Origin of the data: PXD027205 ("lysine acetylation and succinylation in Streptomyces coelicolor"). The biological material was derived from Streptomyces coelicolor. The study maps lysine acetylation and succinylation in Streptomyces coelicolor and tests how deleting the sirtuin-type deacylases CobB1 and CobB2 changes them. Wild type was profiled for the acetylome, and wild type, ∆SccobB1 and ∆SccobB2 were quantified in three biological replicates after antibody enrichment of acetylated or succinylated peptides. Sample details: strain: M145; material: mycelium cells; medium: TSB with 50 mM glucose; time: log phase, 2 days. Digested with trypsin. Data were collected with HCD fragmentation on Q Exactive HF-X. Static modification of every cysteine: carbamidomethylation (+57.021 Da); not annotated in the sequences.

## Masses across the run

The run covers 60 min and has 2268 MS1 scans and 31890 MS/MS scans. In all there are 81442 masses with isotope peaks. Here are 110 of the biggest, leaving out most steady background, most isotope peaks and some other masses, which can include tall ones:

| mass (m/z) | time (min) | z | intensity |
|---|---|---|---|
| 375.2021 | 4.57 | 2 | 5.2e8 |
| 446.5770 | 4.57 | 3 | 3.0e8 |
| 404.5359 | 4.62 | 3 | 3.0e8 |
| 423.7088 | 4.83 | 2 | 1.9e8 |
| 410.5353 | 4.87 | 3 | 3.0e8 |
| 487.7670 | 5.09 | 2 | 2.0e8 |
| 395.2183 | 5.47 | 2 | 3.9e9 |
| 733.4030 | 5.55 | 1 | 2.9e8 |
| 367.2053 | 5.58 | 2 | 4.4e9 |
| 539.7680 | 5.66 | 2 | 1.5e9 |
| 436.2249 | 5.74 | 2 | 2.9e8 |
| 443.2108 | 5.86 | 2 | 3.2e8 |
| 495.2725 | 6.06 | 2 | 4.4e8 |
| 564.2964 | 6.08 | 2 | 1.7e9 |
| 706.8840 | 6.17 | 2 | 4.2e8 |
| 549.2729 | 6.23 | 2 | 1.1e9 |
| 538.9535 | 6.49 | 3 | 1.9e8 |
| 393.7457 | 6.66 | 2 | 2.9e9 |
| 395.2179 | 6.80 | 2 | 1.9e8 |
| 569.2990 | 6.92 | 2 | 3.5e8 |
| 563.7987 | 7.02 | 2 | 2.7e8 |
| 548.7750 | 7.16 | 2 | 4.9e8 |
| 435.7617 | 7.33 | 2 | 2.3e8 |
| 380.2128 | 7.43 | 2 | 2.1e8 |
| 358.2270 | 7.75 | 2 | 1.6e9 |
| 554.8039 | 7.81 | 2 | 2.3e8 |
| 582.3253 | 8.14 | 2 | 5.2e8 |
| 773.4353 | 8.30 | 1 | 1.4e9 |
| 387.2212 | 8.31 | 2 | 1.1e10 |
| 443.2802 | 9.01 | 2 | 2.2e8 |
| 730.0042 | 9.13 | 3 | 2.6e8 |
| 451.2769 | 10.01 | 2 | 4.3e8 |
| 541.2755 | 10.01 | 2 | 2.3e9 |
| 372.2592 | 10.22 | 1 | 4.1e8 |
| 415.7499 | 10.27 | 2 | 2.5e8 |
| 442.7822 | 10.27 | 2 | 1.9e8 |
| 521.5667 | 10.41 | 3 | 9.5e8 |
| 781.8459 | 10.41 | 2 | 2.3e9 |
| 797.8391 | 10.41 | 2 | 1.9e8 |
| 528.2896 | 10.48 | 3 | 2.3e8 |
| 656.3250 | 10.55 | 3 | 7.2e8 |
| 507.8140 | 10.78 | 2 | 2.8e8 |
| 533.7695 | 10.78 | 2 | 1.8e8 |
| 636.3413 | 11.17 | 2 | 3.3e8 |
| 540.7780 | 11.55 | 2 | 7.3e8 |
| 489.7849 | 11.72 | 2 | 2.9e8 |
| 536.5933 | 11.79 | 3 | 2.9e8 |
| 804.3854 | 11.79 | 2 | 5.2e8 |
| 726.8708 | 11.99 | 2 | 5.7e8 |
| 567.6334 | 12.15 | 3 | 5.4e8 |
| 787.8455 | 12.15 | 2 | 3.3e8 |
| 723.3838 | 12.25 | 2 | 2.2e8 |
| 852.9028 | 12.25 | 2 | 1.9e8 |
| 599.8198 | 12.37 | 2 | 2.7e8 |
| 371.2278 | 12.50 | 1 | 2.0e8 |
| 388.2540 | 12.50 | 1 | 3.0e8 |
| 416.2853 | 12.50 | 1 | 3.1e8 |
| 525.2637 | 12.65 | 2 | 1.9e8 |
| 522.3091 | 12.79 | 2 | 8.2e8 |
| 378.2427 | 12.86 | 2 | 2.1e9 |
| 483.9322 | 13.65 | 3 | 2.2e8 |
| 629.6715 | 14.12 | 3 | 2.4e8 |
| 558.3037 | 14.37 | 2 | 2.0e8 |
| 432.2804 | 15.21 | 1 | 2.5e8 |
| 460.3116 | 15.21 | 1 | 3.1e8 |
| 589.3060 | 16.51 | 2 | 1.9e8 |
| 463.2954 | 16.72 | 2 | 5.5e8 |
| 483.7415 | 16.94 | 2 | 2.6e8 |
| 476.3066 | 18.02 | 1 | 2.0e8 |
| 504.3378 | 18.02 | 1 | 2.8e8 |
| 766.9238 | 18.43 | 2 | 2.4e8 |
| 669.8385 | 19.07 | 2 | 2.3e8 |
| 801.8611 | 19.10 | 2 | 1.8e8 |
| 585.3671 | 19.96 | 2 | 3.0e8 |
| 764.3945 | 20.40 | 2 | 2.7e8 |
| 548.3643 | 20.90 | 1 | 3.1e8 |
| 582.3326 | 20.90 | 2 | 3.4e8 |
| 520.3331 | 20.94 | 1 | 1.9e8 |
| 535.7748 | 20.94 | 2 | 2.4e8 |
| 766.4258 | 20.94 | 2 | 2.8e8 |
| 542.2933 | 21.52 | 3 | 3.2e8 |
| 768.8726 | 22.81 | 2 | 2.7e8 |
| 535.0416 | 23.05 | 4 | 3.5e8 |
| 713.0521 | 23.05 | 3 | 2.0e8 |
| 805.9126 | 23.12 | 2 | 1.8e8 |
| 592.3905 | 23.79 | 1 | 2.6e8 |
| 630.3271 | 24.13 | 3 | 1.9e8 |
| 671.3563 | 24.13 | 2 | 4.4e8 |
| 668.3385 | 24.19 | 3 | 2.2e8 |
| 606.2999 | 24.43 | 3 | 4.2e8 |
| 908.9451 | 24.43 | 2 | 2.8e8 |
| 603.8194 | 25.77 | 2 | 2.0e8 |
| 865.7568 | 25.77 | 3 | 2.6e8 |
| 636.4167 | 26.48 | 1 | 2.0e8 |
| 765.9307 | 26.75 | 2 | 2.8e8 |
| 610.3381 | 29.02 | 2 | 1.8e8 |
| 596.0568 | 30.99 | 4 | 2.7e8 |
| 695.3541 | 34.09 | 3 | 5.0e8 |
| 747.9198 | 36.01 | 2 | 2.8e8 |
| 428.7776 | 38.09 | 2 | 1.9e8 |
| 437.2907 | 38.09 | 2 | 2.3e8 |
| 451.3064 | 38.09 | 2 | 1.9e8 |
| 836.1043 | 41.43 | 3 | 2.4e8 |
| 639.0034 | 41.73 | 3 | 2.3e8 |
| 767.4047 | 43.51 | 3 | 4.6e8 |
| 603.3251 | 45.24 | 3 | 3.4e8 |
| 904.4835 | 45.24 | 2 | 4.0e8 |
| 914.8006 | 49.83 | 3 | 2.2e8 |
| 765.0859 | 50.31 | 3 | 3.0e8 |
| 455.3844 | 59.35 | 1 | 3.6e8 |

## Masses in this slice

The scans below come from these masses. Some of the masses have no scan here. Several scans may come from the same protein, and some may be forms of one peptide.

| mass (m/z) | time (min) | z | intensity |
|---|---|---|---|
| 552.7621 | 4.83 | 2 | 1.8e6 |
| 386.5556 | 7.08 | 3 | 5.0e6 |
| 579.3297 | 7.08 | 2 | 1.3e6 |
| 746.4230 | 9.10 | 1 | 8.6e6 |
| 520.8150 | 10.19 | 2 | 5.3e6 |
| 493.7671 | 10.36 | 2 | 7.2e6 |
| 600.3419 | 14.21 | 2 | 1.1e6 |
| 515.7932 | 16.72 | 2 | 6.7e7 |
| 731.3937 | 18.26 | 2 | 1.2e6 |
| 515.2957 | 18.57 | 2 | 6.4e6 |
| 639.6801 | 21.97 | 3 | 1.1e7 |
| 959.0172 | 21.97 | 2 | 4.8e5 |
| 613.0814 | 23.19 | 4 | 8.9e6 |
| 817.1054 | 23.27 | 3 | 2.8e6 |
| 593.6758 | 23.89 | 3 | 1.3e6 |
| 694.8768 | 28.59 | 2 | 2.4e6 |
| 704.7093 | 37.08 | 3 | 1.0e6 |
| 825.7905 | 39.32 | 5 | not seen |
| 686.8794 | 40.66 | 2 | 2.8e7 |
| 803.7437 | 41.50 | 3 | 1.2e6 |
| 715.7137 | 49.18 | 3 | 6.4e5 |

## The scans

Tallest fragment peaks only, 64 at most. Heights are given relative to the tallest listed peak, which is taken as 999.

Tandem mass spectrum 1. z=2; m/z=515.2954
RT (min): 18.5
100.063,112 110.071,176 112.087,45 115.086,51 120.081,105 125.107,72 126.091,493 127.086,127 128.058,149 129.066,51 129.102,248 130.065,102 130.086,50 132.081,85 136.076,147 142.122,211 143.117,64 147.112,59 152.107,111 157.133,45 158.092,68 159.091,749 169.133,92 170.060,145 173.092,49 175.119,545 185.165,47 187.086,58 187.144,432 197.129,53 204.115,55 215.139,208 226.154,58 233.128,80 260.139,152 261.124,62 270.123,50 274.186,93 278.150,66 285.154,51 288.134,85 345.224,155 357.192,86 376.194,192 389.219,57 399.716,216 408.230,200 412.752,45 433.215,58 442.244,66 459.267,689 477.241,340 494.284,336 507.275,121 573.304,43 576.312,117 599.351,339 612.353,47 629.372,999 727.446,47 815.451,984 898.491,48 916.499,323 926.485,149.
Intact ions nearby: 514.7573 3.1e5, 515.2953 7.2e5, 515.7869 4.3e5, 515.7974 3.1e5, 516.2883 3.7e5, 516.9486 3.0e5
Annotation: y5 at 629.372, y6 at 815.451, imm W at 159.091, y4 at 459.267, y1 at 175.119, imm K(ac)-NH3 at 126.091, a2 at 187.144, y7 at 916.499, y6-NH3++ at 399.716, b2 at 215.139, y6++ at 408.230, y3 at 345.224, TW-CO internal at 260.139, y2 at 274.186, WK(+42.01) internal at 357.192, TW internal at 288.134, y1-NH3 at 158.092, y4-NH3 at 442.244, imm K(ac) at 143.117, b2-H2O at 197.129, K(+42.01)N internal at 285.154, TW-H2O internal at 270.123, y7-H2O at 898.491, imm R-NH3 at 112.087
ID: LTWK(+42.01)NAVR
Confidence: 99%
Source protein: Dipeptidase (SCO3058, Q93J45)

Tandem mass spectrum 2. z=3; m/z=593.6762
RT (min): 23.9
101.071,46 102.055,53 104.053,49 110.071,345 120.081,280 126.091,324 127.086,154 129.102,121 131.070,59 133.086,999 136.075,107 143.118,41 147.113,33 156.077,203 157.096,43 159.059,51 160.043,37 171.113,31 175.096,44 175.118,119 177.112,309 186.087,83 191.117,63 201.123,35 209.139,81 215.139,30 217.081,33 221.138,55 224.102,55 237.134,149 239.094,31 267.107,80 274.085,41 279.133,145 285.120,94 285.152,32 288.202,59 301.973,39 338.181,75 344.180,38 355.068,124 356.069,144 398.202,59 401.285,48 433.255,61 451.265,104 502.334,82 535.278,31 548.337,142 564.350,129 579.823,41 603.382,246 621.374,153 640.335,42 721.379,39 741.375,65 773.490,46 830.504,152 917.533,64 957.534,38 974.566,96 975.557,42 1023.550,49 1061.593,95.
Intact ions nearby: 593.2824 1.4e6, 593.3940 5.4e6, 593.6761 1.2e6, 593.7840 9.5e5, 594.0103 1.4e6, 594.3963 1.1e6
Annotation: imm H at 110.071, imm K(ac)-NH3 at 126.091, y5 at 603.382, b6 at 621.374, y7 at 830.504, b2 at 237.134, b5 at 564.350, y1 at 175.118, b4 at 451.265, y9 at 974.566, y10 at 1061.593, y4 at 502.334, a2 at 209.139, b3 at 338.181, y8 at 917.533, b4-H2O at 433.255, y2 at 288.202, y3 at 401.285, y6 at 773.490, imm K(ac) at 143.118, y11++ at 579.823, y9-NH3 at 957.534
ID: HVTLIGPSGSGK(+42.01)TTILR
Confidence: 99%
Source protein: Probable amino acid ABC transporter protein, ATP-binding component (SCO2831, Q9RDC0)

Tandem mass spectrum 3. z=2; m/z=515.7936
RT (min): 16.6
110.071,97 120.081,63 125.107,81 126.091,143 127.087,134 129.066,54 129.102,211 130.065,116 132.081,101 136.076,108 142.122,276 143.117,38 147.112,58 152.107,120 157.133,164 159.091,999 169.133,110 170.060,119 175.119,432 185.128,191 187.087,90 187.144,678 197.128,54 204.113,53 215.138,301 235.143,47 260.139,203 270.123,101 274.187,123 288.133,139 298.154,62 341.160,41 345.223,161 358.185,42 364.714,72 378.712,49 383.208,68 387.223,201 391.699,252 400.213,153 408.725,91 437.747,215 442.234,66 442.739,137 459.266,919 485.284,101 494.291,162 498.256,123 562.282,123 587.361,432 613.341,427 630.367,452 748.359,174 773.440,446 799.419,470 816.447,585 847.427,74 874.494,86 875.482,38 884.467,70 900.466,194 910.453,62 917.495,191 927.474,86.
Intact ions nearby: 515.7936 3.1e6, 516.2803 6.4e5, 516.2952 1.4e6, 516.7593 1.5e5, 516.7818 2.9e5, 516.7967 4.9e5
Compared with scan 1, the neutral mass is about 1.00 Da heavier. The peaks in common include that scan's b2, y1, y2, y3 and y4. Shifted by that mass, divided by the ion's charge: that scan's y5 to 630.367, y6 to 816.447, y6++ to 408.725, y7 to 917.495.
Annotation: imm W at 159.091, y4 at 459.266, a2 at 187.144, y6 at 816.447, y6-NH3 at 799.419, y5 at 630.367, y1 at 175.119, y5-NH3 at 613.341, b2 at 215.138, TW-CO internal at 260.139, y7-NH3 at 900.466, y7 at 917.495, y3 at 345.223, y6-NH3++ at 400.213, TW internal at 288.133, y2 at 274.187, TW-H2O internal at 270.123, y6++ at 408.725, b3-H2O at 383.208, y4-NH3 at 442.234, b2-H2O at 197.128, WK(+43.01) internal at 358.185
ID: LTWK(+43.01)NAVR
Confidence: 90%
Source protein: Dipeptidase (SCO3058, Q93J45)

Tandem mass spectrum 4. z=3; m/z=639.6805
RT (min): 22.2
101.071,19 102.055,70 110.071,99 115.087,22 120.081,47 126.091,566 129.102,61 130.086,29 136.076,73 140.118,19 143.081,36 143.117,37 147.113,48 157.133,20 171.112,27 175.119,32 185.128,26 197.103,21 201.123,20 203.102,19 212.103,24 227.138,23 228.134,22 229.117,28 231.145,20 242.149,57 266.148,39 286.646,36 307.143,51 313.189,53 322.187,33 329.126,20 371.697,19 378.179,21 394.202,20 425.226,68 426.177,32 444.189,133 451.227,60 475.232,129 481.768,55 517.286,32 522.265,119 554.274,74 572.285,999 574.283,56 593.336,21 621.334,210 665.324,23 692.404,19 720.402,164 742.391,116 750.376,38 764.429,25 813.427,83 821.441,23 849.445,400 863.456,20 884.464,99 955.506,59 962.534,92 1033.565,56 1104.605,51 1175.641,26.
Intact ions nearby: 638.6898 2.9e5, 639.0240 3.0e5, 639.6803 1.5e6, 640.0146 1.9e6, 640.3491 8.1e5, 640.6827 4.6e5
Annotation: y5 at 572.285, imm K(ac)-NH3 at 126.091, b8 at 849.445, b6 at 621.334, b7 at 720.402, y4 at 475.232, b5 at 522.265, y6 at 742.391, y8 at 884.464, imm H at 110.071, b9 at 962.534, y7 at 813.427, imm E at 102.055, b8++ at 425.226, y1-H2O at 129.102, b4 at 451.227, y9 at 955.506, AK(+42.01) internal at 242.149, b10 at 1033.565, b9++ at 481.768, AAK(+42.01) internal at 313.189, y2 at 307.143, b11 at 1104.605, y1 at 147.113, PPA internal at 266.148, imm K(ac) at 143.117, y5++ at 286.646, AA internal at 143.081, b3 at 322.187, PPAC internal at 426.177, b10++ at 517.286, y1-NH3 at 130.086, VE internal at 229.117, AV internal at 171.112, b12 at 1175.641, b2 at 185.128, AA-CO internal at 115.087, a6 at 593.336, y3 at 378.179, PAC internal at 329.126, VE-CO internal at 201.123, a2 at 157.133, y6++ at 371.697, a7 at 692.404
ID: ALHEAVVEIAAAK(+42.01)PPACK
Confidence: 99%
Source protein: Isomerase (SCO2225, Q9KZ12)

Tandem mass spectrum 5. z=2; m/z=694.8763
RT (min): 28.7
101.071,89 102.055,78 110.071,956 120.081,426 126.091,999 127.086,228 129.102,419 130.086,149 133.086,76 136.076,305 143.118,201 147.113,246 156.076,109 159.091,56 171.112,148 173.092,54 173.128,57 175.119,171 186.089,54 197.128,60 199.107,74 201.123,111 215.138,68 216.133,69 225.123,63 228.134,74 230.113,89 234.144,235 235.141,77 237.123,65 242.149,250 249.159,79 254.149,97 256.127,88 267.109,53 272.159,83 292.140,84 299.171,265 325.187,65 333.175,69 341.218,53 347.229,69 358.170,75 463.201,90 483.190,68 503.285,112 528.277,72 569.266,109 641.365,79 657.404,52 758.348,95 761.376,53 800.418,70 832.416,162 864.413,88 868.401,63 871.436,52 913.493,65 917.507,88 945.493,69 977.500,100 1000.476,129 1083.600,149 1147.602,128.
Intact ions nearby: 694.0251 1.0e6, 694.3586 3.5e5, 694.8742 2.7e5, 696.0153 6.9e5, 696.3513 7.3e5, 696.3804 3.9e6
Annotation: imm K(ac)-NH3 at 126.091, y1-H2O at 129.102, b3 at 299.171, b2 at 242.149, y1 at 147.113, imm K(ac) at 143.118, y1-NH3 at 130.086, y11-CH4SO at 1083.600, y11 at 1147.602, y5 at 503.285, y9 at 977.500, y8 at 864.413, y8-CH4SO at 800.418, y3 at 333.175, y9-CH4SO at 913.493, b2-NH3 at 225.123
ID: AK(+42.01)GLLDM(+15.99)VGLADK
Confidence: 99%
Source protein: Probable amino acid ABC transporter protein, ATP-binding component (SCO2831, Q9RDC0)

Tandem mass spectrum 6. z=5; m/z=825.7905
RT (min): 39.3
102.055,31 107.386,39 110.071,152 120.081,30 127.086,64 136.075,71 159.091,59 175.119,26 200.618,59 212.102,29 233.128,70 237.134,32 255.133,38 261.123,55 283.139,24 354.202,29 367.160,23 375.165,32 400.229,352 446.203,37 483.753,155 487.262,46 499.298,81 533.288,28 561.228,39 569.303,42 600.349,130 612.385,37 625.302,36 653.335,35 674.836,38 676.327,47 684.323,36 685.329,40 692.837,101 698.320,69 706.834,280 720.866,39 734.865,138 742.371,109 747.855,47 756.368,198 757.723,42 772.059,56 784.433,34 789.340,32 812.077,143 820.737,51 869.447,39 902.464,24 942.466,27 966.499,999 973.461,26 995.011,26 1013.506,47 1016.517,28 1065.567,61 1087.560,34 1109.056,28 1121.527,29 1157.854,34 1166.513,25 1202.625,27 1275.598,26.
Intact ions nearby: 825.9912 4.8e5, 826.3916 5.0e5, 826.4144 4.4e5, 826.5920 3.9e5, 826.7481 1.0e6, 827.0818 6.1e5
Annotation: y4 at 400.229, imm H at 110.071, y5 at 499.298, imm W at 159.091, y4++ at 200.618, b9 at 1013.506, b5 at 569.303, y6 at 612.385, y8 at 784.433, b2-NH3 at 237.134, imm E at 102.055, imm F at 120.081, b8 at 942.466, y1 at 175.119
ID: RPESVPFEAWFK(+42.01)TEGFEVHHPESVCEGEGDLVPAGR selected as M+1
Confidence: 90%
Source protein: Amidinotransferase (SCO1222, Q9FC91)

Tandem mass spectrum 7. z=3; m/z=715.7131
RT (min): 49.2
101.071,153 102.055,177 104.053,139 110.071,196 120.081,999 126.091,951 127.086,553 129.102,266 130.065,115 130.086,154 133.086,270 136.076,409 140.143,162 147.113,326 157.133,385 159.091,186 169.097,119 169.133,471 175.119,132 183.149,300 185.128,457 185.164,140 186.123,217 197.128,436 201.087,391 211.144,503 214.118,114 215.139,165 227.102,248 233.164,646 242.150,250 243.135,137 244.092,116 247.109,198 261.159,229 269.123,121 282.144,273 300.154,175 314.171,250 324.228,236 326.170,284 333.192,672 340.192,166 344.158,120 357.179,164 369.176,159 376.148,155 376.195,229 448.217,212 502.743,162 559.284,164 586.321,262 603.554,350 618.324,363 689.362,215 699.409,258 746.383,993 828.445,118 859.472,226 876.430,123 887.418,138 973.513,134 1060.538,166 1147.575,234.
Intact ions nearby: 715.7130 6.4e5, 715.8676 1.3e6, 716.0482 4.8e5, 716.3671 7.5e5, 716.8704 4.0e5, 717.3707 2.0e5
Annotation: imm F at 120.081, y7 at 746.383, imm K(ac)-NH3 at 126.091, y2 at 333.192, a2 at 233.164, y5 at 618.324, y1 at 147.113, DPL internal at 326.170, y1-H2O at 129.102, b5 at 586.321, b6 at 699.409, LGA internal at 242.150, PLI internal at 324.228, y11 at 1147.575, b2 at 261.159, y8 at 859.472, y6 at 689.362, y3 at 448.217, imm W at 159.091, imm E at 102.055, y10 at 1060.538, AGLD internal at 357.179, y1-NH3 at 130.086, y9 at 973.513, b7 at 828.445
ID: LFDPLIEK(+42.01)SSNLGAGLDWK
Confidence: 99%
Source protein: Ribonuclease 3 (rnc, Q9ZBQ7)

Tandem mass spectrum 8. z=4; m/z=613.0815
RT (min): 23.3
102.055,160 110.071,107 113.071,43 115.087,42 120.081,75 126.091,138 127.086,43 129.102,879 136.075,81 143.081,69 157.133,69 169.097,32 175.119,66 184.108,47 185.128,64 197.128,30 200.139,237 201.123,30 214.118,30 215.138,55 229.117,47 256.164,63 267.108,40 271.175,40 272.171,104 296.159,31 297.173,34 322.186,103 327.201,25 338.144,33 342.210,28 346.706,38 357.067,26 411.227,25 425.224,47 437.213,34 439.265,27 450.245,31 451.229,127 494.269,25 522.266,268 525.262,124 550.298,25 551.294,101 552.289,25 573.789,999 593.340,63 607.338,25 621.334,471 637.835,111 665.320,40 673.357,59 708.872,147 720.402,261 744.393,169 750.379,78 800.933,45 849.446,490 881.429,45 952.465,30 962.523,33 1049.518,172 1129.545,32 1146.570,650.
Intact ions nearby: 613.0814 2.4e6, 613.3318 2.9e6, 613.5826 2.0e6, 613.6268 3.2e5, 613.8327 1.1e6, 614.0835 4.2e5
Against scan 4, this peptide measures about 532.28 Da heavier. The peaks in common include scan 4's b3, b4, b5, b6, b7, b8, b8++ and b9. Moved by the same mass, divided by the ion's charge: scan 4's y6++ to 637.835 (y10++ here).
Annotation: y9++ at 573.789, y9 at 1146.570, b8 at 849.446, b6 at 621.334, b5 at 522.266, b7 at 720.402, AK internal at 200.139, y8 at 1049.518, y13++ at 744.393, imm E at 102.055, y12++ at 708.872, imm K(ac)-NH3 at 126.091, b4 at 451.229, y8++ at 525.262, y10++ at 637.835, imm H at 110.071, b3 at 322.186, y4 at 551.294, imm F at 120.081, AA internal at 143.081, a2 at 157.133, y1 at 175.119, b2 at 185.128, a6 at 593.340, IAA internal at 256.164, y11++ at 673.357, b8++ at 425.224, VE internal at 229.117, y6 at 881.429, y14++ at 800.933, AA-CO internal at 115.087, AAK internal at 271.175, HE internal at 267.108, HEAV internal at 437.213, HEA internal at 338.144, b9 at 962.523, PA internal at 169.097, y9-NH3 at 1129.545, y3 at 450.245, VE-CO internal at 201.123, AAA internal at 214.118, y7 at 952.465, AAAK internal at 342.210, IAAA internal at 327.201, a5 at 494.269
ID: ALHEAVVEIAAAKPPACK(+42.01)TQFR
Confidence: 99%
Source protein: Isomerase (SCO2225, Q9KZ12)

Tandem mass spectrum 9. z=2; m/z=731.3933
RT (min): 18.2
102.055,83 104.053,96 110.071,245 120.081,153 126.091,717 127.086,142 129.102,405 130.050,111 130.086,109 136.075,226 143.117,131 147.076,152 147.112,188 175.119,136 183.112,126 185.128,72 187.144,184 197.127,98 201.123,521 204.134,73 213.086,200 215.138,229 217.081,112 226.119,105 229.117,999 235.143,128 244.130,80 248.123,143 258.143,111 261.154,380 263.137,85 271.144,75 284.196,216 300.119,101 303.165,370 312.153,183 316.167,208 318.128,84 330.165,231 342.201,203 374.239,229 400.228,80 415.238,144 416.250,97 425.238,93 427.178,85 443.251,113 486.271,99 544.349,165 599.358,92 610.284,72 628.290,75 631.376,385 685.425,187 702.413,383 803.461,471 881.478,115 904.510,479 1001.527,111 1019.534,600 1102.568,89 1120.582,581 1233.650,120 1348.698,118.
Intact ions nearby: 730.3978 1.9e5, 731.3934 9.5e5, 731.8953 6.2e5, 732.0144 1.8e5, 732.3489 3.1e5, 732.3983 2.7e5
Annotation: b2 at 229.117, imm K(ac)-NH3 at 126.091, y9 at 1019.534, y10 at 1120.582, a2 at 201.123, y8 at 904.510, y7 at 803.461, y1-H2O at 129.102, y5 at 631.376, y6 at 702.413, y2 at 261.154, DLT internal at 330.165, LT internal at 215.138, y3 at 374.239, K(+42.01)I internal at 284.196, b3 at 342.201, y1 at 147.112, LT-CO internal at 187.144, DLT-H2O internal at 312.153, y4 at 544.349, imm K(ac) at 143.117, y12 at 1348.698, b4 at 443.251, TD internal at 217.081, SK(+42.01) internal at 258.143, y9-H2O at 1001.527, y1-NH3 at 130.086, TDT-H2O internal at 300.119, LT-H2O internal at 197.127, b4-H2O at 425.238, y10-H2O at 1102.568, TDT internal at 318.128, y2-NH3 at 244.130
ID: IDLTDTTASK(+42.01)INK
Confidence: 99%
Source protein: Glucose-6-phosphate dehydrogenase assembly protein OpcA (SCO6660, O88016)

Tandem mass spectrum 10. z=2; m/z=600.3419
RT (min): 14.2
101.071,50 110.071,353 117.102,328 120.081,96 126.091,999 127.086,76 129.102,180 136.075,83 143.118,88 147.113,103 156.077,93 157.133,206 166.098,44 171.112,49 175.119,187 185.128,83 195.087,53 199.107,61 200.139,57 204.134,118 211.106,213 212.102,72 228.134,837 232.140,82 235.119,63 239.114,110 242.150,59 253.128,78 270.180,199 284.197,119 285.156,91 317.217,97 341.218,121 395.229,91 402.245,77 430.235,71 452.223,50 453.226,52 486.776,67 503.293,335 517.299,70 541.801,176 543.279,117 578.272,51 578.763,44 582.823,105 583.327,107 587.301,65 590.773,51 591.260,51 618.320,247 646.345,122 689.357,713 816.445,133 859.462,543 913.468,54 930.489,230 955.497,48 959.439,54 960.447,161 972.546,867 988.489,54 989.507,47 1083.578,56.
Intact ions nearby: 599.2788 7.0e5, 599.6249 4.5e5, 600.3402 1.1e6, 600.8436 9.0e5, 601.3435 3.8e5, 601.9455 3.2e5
Annotation: imm K(ac)-NH3 at 126.091, y9 at 972.546, b2 at 228.134, y7 at 689.357, y8 at 859.462, y5 at 503.293, y6 at 618.320, b2-NH3 at 211.106, y1 at 175.119, y10-H2O++ at 541.801, b3 at 341.218, LK(+42.01) internal at 284.197, imm K(ac) at 143.118, y2 at 232.140, y4 at 402.245, y8++ at 430.235, y9++ at 486.776, QL internal at 242.150, a2 at 200.139, y10-NH3 at 1083.578, imm Q at 101.071, GL internal at 171.112
ID: VQLK(+42.01)ADTGLGR
Confidence: 99%
Source protein: Alanine racemase (alr, O86786)

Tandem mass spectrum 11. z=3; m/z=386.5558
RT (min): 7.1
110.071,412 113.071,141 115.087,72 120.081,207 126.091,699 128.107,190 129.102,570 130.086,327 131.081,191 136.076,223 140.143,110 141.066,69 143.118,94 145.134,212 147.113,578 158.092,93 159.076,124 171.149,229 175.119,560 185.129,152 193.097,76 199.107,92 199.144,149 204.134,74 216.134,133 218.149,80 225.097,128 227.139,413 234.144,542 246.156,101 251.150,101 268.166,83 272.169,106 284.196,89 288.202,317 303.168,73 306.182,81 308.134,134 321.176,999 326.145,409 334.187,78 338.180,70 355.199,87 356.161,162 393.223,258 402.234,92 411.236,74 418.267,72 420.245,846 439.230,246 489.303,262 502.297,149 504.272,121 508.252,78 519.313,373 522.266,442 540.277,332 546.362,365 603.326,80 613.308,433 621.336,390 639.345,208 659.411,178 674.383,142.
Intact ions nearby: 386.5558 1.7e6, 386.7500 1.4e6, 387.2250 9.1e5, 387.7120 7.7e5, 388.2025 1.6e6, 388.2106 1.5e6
Annotation: y3 at 321.176, y4 at 420.245, y1 at 147.113, y1-H2O at 129.102, y2 at 234.144, b5-H2O at 522.266, imm H at 110.071, b3 at 326.145, b6-H2O at 621.336, y5 at 519.313, b5 at 540.277, y1-NH3 at 130.086, b4 at 439.230, VV-CO internal at 171.149, b6 at 639.345, VV internal at 199.144, b3-H2O at 308.134, y2-H2O at 216.134, SH internal at 225.097, HI internal at 251.150, y4-H2O at 402.234, a4 at 411.236, y3-H2O at 303.168, SHI internal at 338.180
ID: TSHITVVVSSK
Confidence: 99%
Source protein: Large ribosomal subunit protein uL22 (rplV, Q9L0D5)

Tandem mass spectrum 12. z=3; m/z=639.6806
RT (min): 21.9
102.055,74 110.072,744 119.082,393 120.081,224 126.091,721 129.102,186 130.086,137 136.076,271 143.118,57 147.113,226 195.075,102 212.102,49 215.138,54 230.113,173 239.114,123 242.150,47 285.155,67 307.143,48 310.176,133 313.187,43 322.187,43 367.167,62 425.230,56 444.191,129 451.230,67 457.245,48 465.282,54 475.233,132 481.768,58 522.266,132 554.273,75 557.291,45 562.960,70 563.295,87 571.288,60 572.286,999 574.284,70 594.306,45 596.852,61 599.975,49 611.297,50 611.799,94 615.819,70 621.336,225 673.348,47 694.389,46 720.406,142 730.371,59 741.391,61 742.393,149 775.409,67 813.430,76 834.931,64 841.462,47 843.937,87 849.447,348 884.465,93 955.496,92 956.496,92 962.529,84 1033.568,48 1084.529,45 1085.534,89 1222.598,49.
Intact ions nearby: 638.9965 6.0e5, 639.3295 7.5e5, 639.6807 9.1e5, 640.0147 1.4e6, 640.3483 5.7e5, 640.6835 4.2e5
Same precursor as scan 4 and at about the same time. Shared peaks include that scan's y1, y2, y4, y5, y6, y7, y8 and y9.
Annotation: y5 at 572.286, imm H at 110.072, imm K(ac)-NH3 at 126.091, b8 at 849.447, y1 at 147.113, b6 at 621.336, y1-H2O at 129.102, y6 at 742.393, b7 at 720.406, y1-NH3 at 130.086, b5 at 522.266, y4 at 475.233, y8 at 884.465, y9 at 955.496, y9 13C at 956.496, b9 at 962.529, y7 at 813.430, imm E at 102.055, b4 at 451.230, b9++ at 481.768, imm K(ac) at 143.118, b8++ at 425.230, y2 at 307.143, b10 at 1033.568, AK(+42.01) internal at 242.150, b3 at 322.187, AAK(+42.01) internal at 313.187
ID: ALHEAVVEIAAAK(+42.01)PPACK
Confidence: 99%
Source protein: Isomerase (SCO2225, Q9KZ12)

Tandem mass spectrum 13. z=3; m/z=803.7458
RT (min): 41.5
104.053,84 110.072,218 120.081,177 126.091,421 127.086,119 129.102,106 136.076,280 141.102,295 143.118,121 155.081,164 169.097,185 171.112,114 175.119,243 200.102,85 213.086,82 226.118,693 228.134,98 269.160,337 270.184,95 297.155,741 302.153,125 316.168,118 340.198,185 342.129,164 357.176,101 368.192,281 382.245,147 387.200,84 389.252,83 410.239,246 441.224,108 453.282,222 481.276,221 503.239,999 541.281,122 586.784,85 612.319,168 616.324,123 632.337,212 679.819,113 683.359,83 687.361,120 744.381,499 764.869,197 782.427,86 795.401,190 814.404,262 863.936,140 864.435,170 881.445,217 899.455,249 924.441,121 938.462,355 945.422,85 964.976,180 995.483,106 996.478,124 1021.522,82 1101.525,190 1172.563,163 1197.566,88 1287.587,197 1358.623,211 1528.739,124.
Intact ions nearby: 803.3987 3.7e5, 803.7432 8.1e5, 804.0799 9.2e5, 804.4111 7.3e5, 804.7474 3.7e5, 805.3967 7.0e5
Annotation: y4 at 503.239, b4 at 297.155, b3 at 226.118, y7 at 744.381, imm K(ac)-NH3 at 126.091, y9 at 938.462, a4 at 269.160, a2 at 141.102, b5 at 368.192, imm Y at 136.076, y15++ at 814.404, y17++ at 899.455, PGAAL internal at 410.239, y1 at 175.119, a6 at 453.282, b6 at 481.276, imm H at 110.072, y8 at 881.445, y13 at 1358.623, y12 at 1287.587, y14++ at 764.869, y10 at 1101.525, b2 at 169.097, a5 at 340.198, y18++ at 964.976, y16++ 13C at 864.435, b7 at 612.319, PG internal at 155.081, y11 at 1172.563, y16++ at 863.936, MAV internal at 302.153, y14 at 1528.739, y5 at 616.324, PGAALM internal at 541.281, imm K(ac) at 143.118, y6 at 687.361, PG-CO internal at 127.086, ALM internal at 316.168, AV internal at 171.112, y13++ at 679.819, y8++ at 441.224, K(+42.01)AD internal at 357.176, b9 at 782.427, y11++ at 586.784, GAA internal at 200.102, imm M at 104.053, b8 at 683.359, y19++ at 1021.522
ID: APGAALMAVVK(+42.01)ADAYGHGAIPCAR
Confidence: 99%
Source protein: Alanine racemase (alr, O86786)

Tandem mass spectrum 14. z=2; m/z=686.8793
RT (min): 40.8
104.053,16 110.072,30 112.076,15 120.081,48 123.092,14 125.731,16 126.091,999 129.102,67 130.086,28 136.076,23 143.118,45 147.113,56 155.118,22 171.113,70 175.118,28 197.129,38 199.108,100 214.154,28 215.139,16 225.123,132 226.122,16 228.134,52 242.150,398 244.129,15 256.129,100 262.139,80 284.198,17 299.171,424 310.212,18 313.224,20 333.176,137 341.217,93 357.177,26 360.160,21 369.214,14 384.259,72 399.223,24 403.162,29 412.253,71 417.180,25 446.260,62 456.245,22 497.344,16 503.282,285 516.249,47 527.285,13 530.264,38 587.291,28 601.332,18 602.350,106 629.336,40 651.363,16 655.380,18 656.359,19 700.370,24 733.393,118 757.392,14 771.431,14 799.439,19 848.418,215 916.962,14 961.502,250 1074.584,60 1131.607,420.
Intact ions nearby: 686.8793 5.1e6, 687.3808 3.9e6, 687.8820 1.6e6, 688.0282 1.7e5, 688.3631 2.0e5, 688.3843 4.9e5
Compared with scan 5, the neutral mass is about 15.99 Da lighter. Shared peaks include scan 5's b2, b3, y1, y3 and y5. Shifted by that mass: that scan's y8 to 848.418, y9 to 961.502, y11 to 1131.607.
Annotation: imm K(ac)-NH3 at 126.091, b3 at 299.171, y11 at 1131.607, b2 at 242.150, y5 at 503.282, y9 at 961.502, y8 at 848.418, y3 at 333.176, b2-NH3 at 225.123, y7 at 733.393, y6 at 602.350, K(+42.01)GL internal at 341.217, y2 at 262.139, a4 at 384.259, b4 at 412.253, GL internal at 171.113, y1-H2O at 129.102, y4 at 446.260, y10 at 1074.584, y1 at 147.113, K(+42.01)G internal at 228.134, imm K(ac) at 143.118, DMVG internal at 403.162, a2 at 214.154, y1-NH3 at 130.086, GLAD internal at 357.177, GLLD internal at 399.223, LDM internal at 360.160, GLL internal at 284.198, y12++ at 651.363, imm M at 104.053, y2-H2O at 244.129
ID: AK(+42.01)GLLDMVGLADK
Confidence: 99%
Source protein: Probable amino acid ABC transporter protein, ATP-binding component (SCO2831, Q9RDC0)

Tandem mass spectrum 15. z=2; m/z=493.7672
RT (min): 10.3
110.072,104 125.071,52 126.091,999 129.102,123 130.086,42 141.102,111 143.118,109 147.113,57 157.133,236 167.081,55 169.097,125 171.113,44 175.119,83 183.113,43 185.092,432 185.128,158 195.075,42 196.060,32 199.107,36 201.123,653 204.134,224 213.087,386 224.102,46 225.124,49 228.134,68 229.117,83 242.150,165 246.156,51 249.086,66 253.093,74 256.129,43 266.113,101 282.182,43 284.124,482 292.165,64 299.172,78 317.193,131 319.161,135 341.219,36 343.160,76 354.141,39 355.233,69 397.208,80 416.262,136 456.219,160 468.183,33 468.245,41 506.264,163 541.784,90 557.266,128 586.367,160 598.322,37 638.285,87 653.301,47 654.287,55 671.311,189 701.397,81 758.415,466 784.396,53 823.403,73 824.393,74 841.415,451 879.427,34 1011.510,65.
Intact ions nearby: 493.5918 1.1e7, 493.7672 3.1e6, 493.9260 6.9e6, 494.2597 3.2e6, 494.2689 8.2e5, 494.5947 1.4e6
Annotation: imm K(ac)-NH3 at 126.091, a2 at 201.123, y7 at 758.415, VAA internal at 242.150, y5 at 586.367, y4 at 416.262, y3 at 317.193, imm K(ac) at 143.118, b2 at 229.117, y1 at 175.119, y6 at 701.397, GDK(+42.01) internal at 343.160, y2 at 246.156, K(+42.01)VA internal at 341.219
ID: DLGDK(+42.01)VAAR
Confidence: 99%
Source protein: biotin carboxylase (accA2, Q9EWV4)

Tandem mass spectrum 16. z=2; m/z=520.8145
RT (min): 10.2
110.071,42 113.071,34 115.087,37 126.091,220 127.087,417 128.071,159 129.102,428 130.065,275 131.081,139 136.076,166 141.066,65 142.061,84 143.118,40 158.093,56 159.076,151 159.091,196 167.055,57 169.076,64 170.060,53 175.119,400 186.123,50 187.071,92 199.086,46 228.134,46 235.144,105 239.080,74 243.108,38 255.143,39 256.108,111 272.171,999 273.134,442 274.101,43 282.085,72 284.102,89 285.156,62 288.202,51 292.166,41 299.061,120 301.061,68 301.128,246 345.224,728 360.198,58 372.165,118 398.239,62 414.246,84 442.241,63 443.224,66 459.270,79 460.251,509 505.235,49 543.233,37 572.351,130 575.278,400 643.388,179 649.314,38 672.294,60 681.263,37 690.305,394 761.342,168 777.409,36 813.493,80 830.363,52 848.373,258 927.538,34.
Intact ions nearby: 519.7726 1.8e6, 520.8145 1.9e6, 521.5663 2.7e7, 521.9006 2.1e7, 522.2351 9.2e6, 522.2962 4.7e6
Annotation: y1 at 175.119, imm K(ac)-NH3 at 126.091, y6 at 643.388, y5 at 572.351, b4++ at 235.144, y7 at 813.493, y4 at 459.270, y4-NH3 at 442.241, b3 at 398.239, y3 at 360.198, y1-NH3 at 158.093, b2 at 228.134, imm K(ac) at 143.118, y8 at 927.538
ID: INK(+42.01)ALVQGR
Confidence: 90%
Source protein: Glucose-6-phosphate dehydrogenase assembly protein OpcA (SCO6660, O88016)

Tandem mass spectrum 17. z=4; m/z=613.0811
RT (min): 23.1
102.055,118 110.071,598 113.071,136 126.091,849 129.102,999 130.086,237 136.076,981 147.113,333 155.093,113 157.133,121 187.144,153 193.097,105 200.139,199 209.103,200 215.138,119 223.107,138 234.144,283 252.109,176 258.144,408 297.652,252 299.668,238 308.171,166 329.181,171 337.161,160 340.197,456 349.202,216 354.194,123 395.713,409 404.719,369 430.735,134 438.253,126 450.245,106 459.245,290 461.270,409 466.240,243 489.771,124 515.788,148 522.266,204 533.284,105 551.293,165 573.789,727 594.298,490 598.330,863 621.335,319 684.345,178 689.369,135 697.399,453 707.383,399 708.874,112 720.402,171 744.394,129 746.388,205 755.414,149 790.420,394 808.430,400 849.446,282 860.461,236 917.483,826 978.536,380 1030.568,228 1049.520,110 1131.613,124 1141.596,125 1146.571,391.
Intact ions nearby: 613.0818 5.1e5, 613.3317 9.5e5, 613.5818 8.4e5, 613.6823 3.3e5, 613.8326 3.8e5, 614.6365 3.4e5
Same precursor as scan 8 and at about the same time. Recurring here: scan 8's b8, y3, y4, y8, y9, y9++, y12++ and y13++.
Annotation: imm K(ac)-NH3 at 126.091, y9++ at 573.789, imm H at 110.071, y9 at 1146.571, b6 at 621.335, b8 at 849.446, b5 at 522.266, b7 at 720.402, y4 at 551.293, y13++ at 744.394, a2 at 157.133, imm E at 102.055, y12++ at 708.874, y8 at 1049.520, y3 at 450.245, y4-H2O at 533.284
ID: ALHEAVVEIAAAKPPACK(+42.01)TQFR
Confidence: 90%
Source protein: Isomerase (SCO2225, Q9KZ12)

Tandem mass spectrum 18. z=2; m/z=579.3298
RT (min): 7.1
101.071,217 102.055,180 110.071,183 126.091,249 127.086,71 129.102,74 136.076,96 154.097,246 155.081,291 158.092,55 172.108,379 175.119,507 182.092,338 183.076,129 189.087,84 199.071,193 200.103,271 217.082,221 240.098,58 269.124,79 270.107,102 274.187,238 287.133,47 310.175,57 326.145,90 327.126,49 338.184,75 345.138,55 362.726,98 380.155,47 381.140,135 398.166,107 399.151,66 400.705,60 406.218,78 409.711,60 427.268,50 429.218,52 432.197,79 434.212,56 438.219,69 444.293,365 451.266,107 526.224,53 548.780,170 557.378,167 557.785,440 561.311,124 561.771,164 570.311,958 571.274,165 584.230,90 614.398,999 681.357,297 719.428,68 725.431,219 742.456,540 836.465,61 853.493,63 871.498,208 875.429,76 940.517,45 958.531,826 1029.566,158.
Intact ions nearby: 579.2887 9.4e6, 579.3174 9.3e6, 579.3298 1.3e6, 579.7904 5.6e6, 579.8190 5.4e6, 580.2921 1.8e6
Annotation: imm H at 110.071, b3 at 326.145, b2 at 189.087, y1-H2O at 129.102, y7 at 719.428
ID: TSHITVVVSSK
Confidence: 55%
Source protein: Large ribosomal subunit protein uL22 (rplV, Q9L0D5), if the peptide is right

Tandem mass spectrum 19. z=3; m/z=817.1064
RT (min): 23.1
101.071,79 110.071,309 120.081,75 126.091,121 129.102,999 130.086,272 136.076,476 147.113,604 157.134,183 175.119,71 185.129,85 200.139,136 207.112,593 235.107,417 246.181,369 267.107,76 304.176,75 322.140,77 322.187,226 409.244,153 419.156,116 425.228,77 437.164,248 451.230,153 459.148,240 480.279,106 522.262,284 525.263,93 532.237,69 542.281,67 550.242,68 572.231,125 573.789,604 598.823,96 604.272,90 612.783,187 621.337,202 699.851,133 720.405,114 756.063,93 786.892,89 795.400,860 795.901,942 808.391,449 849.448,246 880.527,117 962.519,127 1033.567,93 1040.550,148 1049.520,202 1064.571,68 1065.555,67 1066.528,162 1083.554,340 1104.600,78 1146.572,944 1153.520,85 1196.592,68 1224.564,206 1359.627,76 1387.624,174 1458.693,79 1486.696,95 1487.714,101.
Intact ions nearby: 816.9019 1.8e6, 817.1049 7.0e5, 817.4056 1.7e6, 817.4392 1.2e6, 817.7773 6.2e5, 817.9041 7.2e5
Same neutral mass as scan 8, at another charge and at about the same time. Recurring here: scan 8's b7, b8, b8++, y1, y8, y8++, y9 and y9++.
Annotation: y9 at 1146.572, y9++ at 573.789, imm H at 110.071, b5 at 522.262, b8 at 849.448, b3 at 322.187, y8 at 1049.520, b6 at 621.337, a2 at 157.134, b4 at 451.230, imm K(ac)-NH3 at 126.091, b7 at 720.405, y8++ at 525.263, b10 at 1033.567, b2 at 185.129, imm Q at 101.071, b11 at 1104.600, b8++ at 425.228, b3-H2O at 304.176, imm F at 120.081, y1 at 175.119, b20++ at 1064.571
ID: ALHEAVVEIAAAKPPACK(+42.01)TQFR
Confidence: 99%
Source protein: Isomerase (SCO2225, Q9KZ12)

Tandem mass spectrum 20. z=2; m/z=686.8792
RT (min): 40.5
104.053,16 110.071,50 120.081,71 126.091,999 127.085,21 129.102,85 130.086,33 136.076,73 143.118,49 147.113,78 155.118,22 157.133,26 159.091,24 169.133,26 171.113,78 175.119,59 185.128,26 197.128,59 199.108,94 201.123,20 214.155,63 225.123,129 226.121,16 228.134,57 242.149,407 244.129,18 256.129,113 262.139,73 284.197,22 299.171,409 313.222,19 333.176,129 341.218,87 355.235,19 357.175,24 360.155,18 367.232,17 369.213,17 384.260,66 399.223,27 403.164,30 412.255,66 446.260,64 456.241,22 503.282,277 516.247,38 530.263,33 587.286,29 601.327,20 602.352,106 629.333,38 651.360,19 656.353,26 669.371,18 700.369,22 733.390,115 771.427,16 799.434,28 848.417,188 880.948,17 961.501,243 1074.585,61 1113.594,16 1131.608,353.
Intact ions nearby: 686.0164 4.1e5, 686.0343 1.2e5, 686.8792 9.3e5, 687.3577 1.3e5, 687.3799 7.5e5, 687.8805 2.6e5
Same precursor as scan 14 and at about the same time. Shared peaks include scan 14's y5, y6, y7, y8, y9, y10, y11 and y12++.
Annotation: imm K(ac)-NH3 at 126.091, b3 at 299.171, b2 at 242.149, y11 at 1131.608, y5 at 503.282, y9 at 961.501, y8 at 848.417, y3 at 333.176, b2-NH3 at 225.123, y7 at 733.390, y6 at 602.352, K(+42.01)GL internal at 341.218, y1-H2O at 129.102, y1 at 147.113, GL internal at 171.113, y2 at 262.139, b4 at 412.255, a4 at 384.260, y4 at 446.260, a2 at 214.155, y10 at 1074.585, K(+42.01)G internal at 228.134, imm K(ac) at 143.118, y1-NH3 at 130.086, DMVG internal at 403.164, GLLD internal at 399.223, LA-CO internal at 157.133, LA internal at 185.128, GLAD internal at 357.175, GLL internal at 284.197, y12++ at 651.360, LDM internal at 360.155, y2-H2O at 244.129, imm M at 104.053, y11-H2O at 1113.594
ID: AK(+42.01)GLLDMVGLADK
Confidence: 99%
Source protein: Probable amino acid ABC transporter protein, ATP-binding component (SCO2831, Q9RDC0)

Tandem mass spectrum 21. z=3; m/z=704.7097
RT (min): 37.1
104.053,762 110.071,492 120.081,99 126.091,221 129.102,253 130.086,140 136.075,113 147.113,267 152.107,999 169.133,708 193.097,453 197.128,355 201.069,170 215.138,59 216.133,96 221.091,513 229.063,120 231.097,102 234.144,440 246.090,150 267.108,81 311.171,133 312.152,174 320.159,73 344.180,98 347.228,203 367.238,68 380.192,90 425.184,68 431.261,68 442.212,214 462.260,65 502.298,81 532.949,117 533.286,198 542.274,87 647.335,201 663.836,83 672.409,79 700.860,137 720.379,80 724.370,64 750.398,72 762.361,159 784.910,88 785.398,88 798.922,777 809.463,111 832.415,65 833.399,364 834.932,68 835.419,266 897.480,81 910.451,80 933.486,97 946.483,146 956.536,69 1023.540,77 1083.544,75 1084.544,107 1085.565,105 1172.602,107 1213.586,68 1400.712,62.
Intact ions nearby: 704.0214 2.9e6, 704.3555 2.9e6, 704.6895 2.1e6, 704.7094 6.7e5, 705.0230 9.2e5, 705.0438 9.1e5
Annotation: y15++ at 798.922, b2 at 221.091, imm H at 110.071, a2 at 193.097, y1 at 147.113, y1-H2O at 129.102, imm K(ac)-NH3 at 126.091, y1-NH3 at 130.086, y13++ at 700.860, imm Y at 136.075, y8 at 809.463, y11 at 1172.602, y10 at 1085.565, imm F at 120.081, y5++ at 216.133, y6 at 502.298, y7 at 672.409, b3 at 320.159, y14++ at 750.398, y9 at 956.536, y5 at 431.261, y13 at 1400.712
ID: GYVPVPVDLSEFHK(+42.01)AGGGIK
Confidence: 99%
Source protein: Amidinotransferase (SCO1222, Q9FC91)

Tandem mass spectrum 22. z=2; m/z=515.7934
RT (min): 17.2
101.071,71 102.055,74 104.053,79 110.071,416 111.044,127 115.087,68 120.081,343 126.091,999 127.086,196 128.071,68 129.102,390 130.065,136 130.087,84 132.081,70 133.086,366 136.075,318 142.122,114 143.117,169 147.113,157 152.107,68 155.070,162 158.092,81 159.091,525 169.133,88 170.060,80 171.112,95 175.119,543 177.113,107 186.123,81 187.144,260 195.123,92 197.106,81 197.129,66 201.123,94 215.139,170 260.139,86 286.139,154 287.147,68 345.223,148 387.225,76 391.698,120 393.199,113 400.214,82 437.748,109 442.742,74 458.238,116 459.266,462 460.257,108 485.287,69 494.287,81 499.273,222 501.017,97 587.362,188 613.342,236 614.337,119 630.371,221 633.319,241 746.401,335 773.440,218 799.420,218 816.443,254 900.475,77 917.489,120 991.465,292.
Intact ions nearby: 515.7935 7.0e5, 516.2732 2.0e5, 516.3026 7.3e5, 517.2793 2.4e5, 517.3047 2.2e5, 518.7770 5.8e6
The same precursor as scan 3. The peaks in common include that scan's b2, y1, y3, y4, y5, y6 and y7.
Annotation: y1 at 175.119, imm W at 159.091, y4 at 459.266, a2 at 187.144, y6 at 816.443, y5-NH3 at 613.342, y5 at 630.371, y6-NH3 at 799.420, b2 at 215.139, y3 at 345.223, y7 at 917.489, y6-NH3++ at 400.214, y1-NH3 at 158.092, y7-NH3 at 900.475, b2-H2O at 197.129
ID: LTWK(+43.01)NAVR
Confidence: 90%
Source protein: Dipeptidase (SCO3058, Q93J45)

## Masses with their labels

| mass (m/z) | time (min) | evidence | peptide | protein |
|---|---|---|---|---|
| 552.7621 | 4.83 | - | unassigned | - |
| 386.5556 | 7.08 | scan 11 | TSHITVVVSSK | rplV |
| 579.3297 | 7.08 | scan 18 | TSHITVVVSSK (uncertain) | rplV, if the peptide is right |
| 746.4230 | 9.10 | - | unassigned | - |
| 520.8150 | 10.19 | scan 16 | INK(+42.01)ALVQGR | Glucose-6-phosphate dehydrogenase assembly protein OpcA (O88016) |
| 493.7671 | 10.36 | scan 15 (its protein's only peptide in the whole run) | DLGDK(+42.01)VAAR | accA2 (rests on one peptide) |
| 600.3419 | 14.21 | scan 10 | VQLK(+42.01)ADTGLGR | alr |
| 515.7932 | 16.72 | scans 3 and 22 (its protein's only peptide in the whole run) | LTWK(+43.01)NAVR | Dipeptidase (Q93J45) (rests on one peptide) |
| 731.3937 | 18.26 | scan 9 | IDLTDTTASK(+42.01)INK | Glucose-6-phosphate dehydrogenase assembly protein OpcA (O88016) |
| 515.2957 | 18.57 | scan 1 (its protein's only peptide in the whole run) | LTWK(+42.01)NAVR | Dipeptidase (Q93J45) (rests on one peptide) |
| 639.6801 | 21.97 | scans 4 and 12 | ALHEAVVEIAAAK(+42.01)PPACK | Isomerase (Q9KZ12) |
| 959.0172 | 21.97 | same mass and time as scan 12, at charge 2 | ALHEAVVEIAAAK(+42.01)PPACK | Isomerase (Q9KZ12) |
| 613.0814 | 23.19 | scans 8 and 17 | ALHEAVVEIAAAKPPACK(+42.01)TQFR | Isomerase (Q9KZ12) |
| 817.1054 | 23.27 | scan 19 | ALHEAVVEIAAAKPPACK(+42.01)TQFR | Isomerase (Q9KZ12) |
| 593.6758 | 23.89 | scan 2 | HVTLIGPSGSGK(+42.01)TTILR | Probable amino acid ABC transporter protein, ATP-binding component (Q9RDC0) |
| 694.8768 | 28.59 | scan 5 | AK(+42.01)GLLDM(+15.99)VGLADK | Probable amino acid ABC transporter protein, ATP-binding component (Q9RDC0) |
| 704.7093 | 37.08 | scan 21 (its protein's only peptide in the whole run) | GYVPVPVDLSEFHK(+42.01)AGGGIK | Amidinotransferase (Q9FC91) (rests on one peptide) |
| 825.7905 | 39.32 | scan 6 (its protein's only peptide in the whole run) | RPESVPFEAWFK(+42.01)TEGFEVHHPESVCEGEGDLVPAGR selected as M+1 | Amidinotransferase (Q9FC91) (rests on one peptide) |
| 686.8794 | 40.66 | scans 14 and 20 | AK(+42.01)GLLDMVGLADK | Probable amino acid ABC transporter protein, ATP-binding component (Q9RDC0) |
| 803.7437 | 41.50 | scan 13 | APGAALMAVVK(+42.01)ADAYGHGAIPCAR | alr |
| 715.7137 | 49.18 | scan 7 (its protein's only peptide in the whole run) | LFDPLIEK(+42.01)SSNLGAGLDWK | rnc (rests on one peptide) |

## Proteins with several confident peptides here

- Scans 2, 5, 14 and 20: 2 peptides of Probable amino acid ABC transporter protein, ATP-binding component (SCO2831, Q9RDC0). These scans cover residues 48-64 and 137-149 of its 261 residues.
- Scans 4, 8, 12, 17 and 19: 2 peptides of Isomerase (SCO2225, Q9KZ12). These scans cover residues 24-45 of its 119 residues.
- Scans 6 and 21: 2 peptides of Amidinotransferase (SCO1222, Q9FC91). These scans cover residues 96-131 and 258-277 of its 288 residues.
- Scans 9 and 16: 2 peptides of Glucose-6-phosphate dehydrogenase assembly protein OpcA (SCO6660, O88016). These scans cover residues 3-21 of its 311 residues.
- Scans 10 and 13: 2 peptides of Alanine racemase (alr, O86786). These scans cover residues 36-59 and 138-148 of its 391 residues.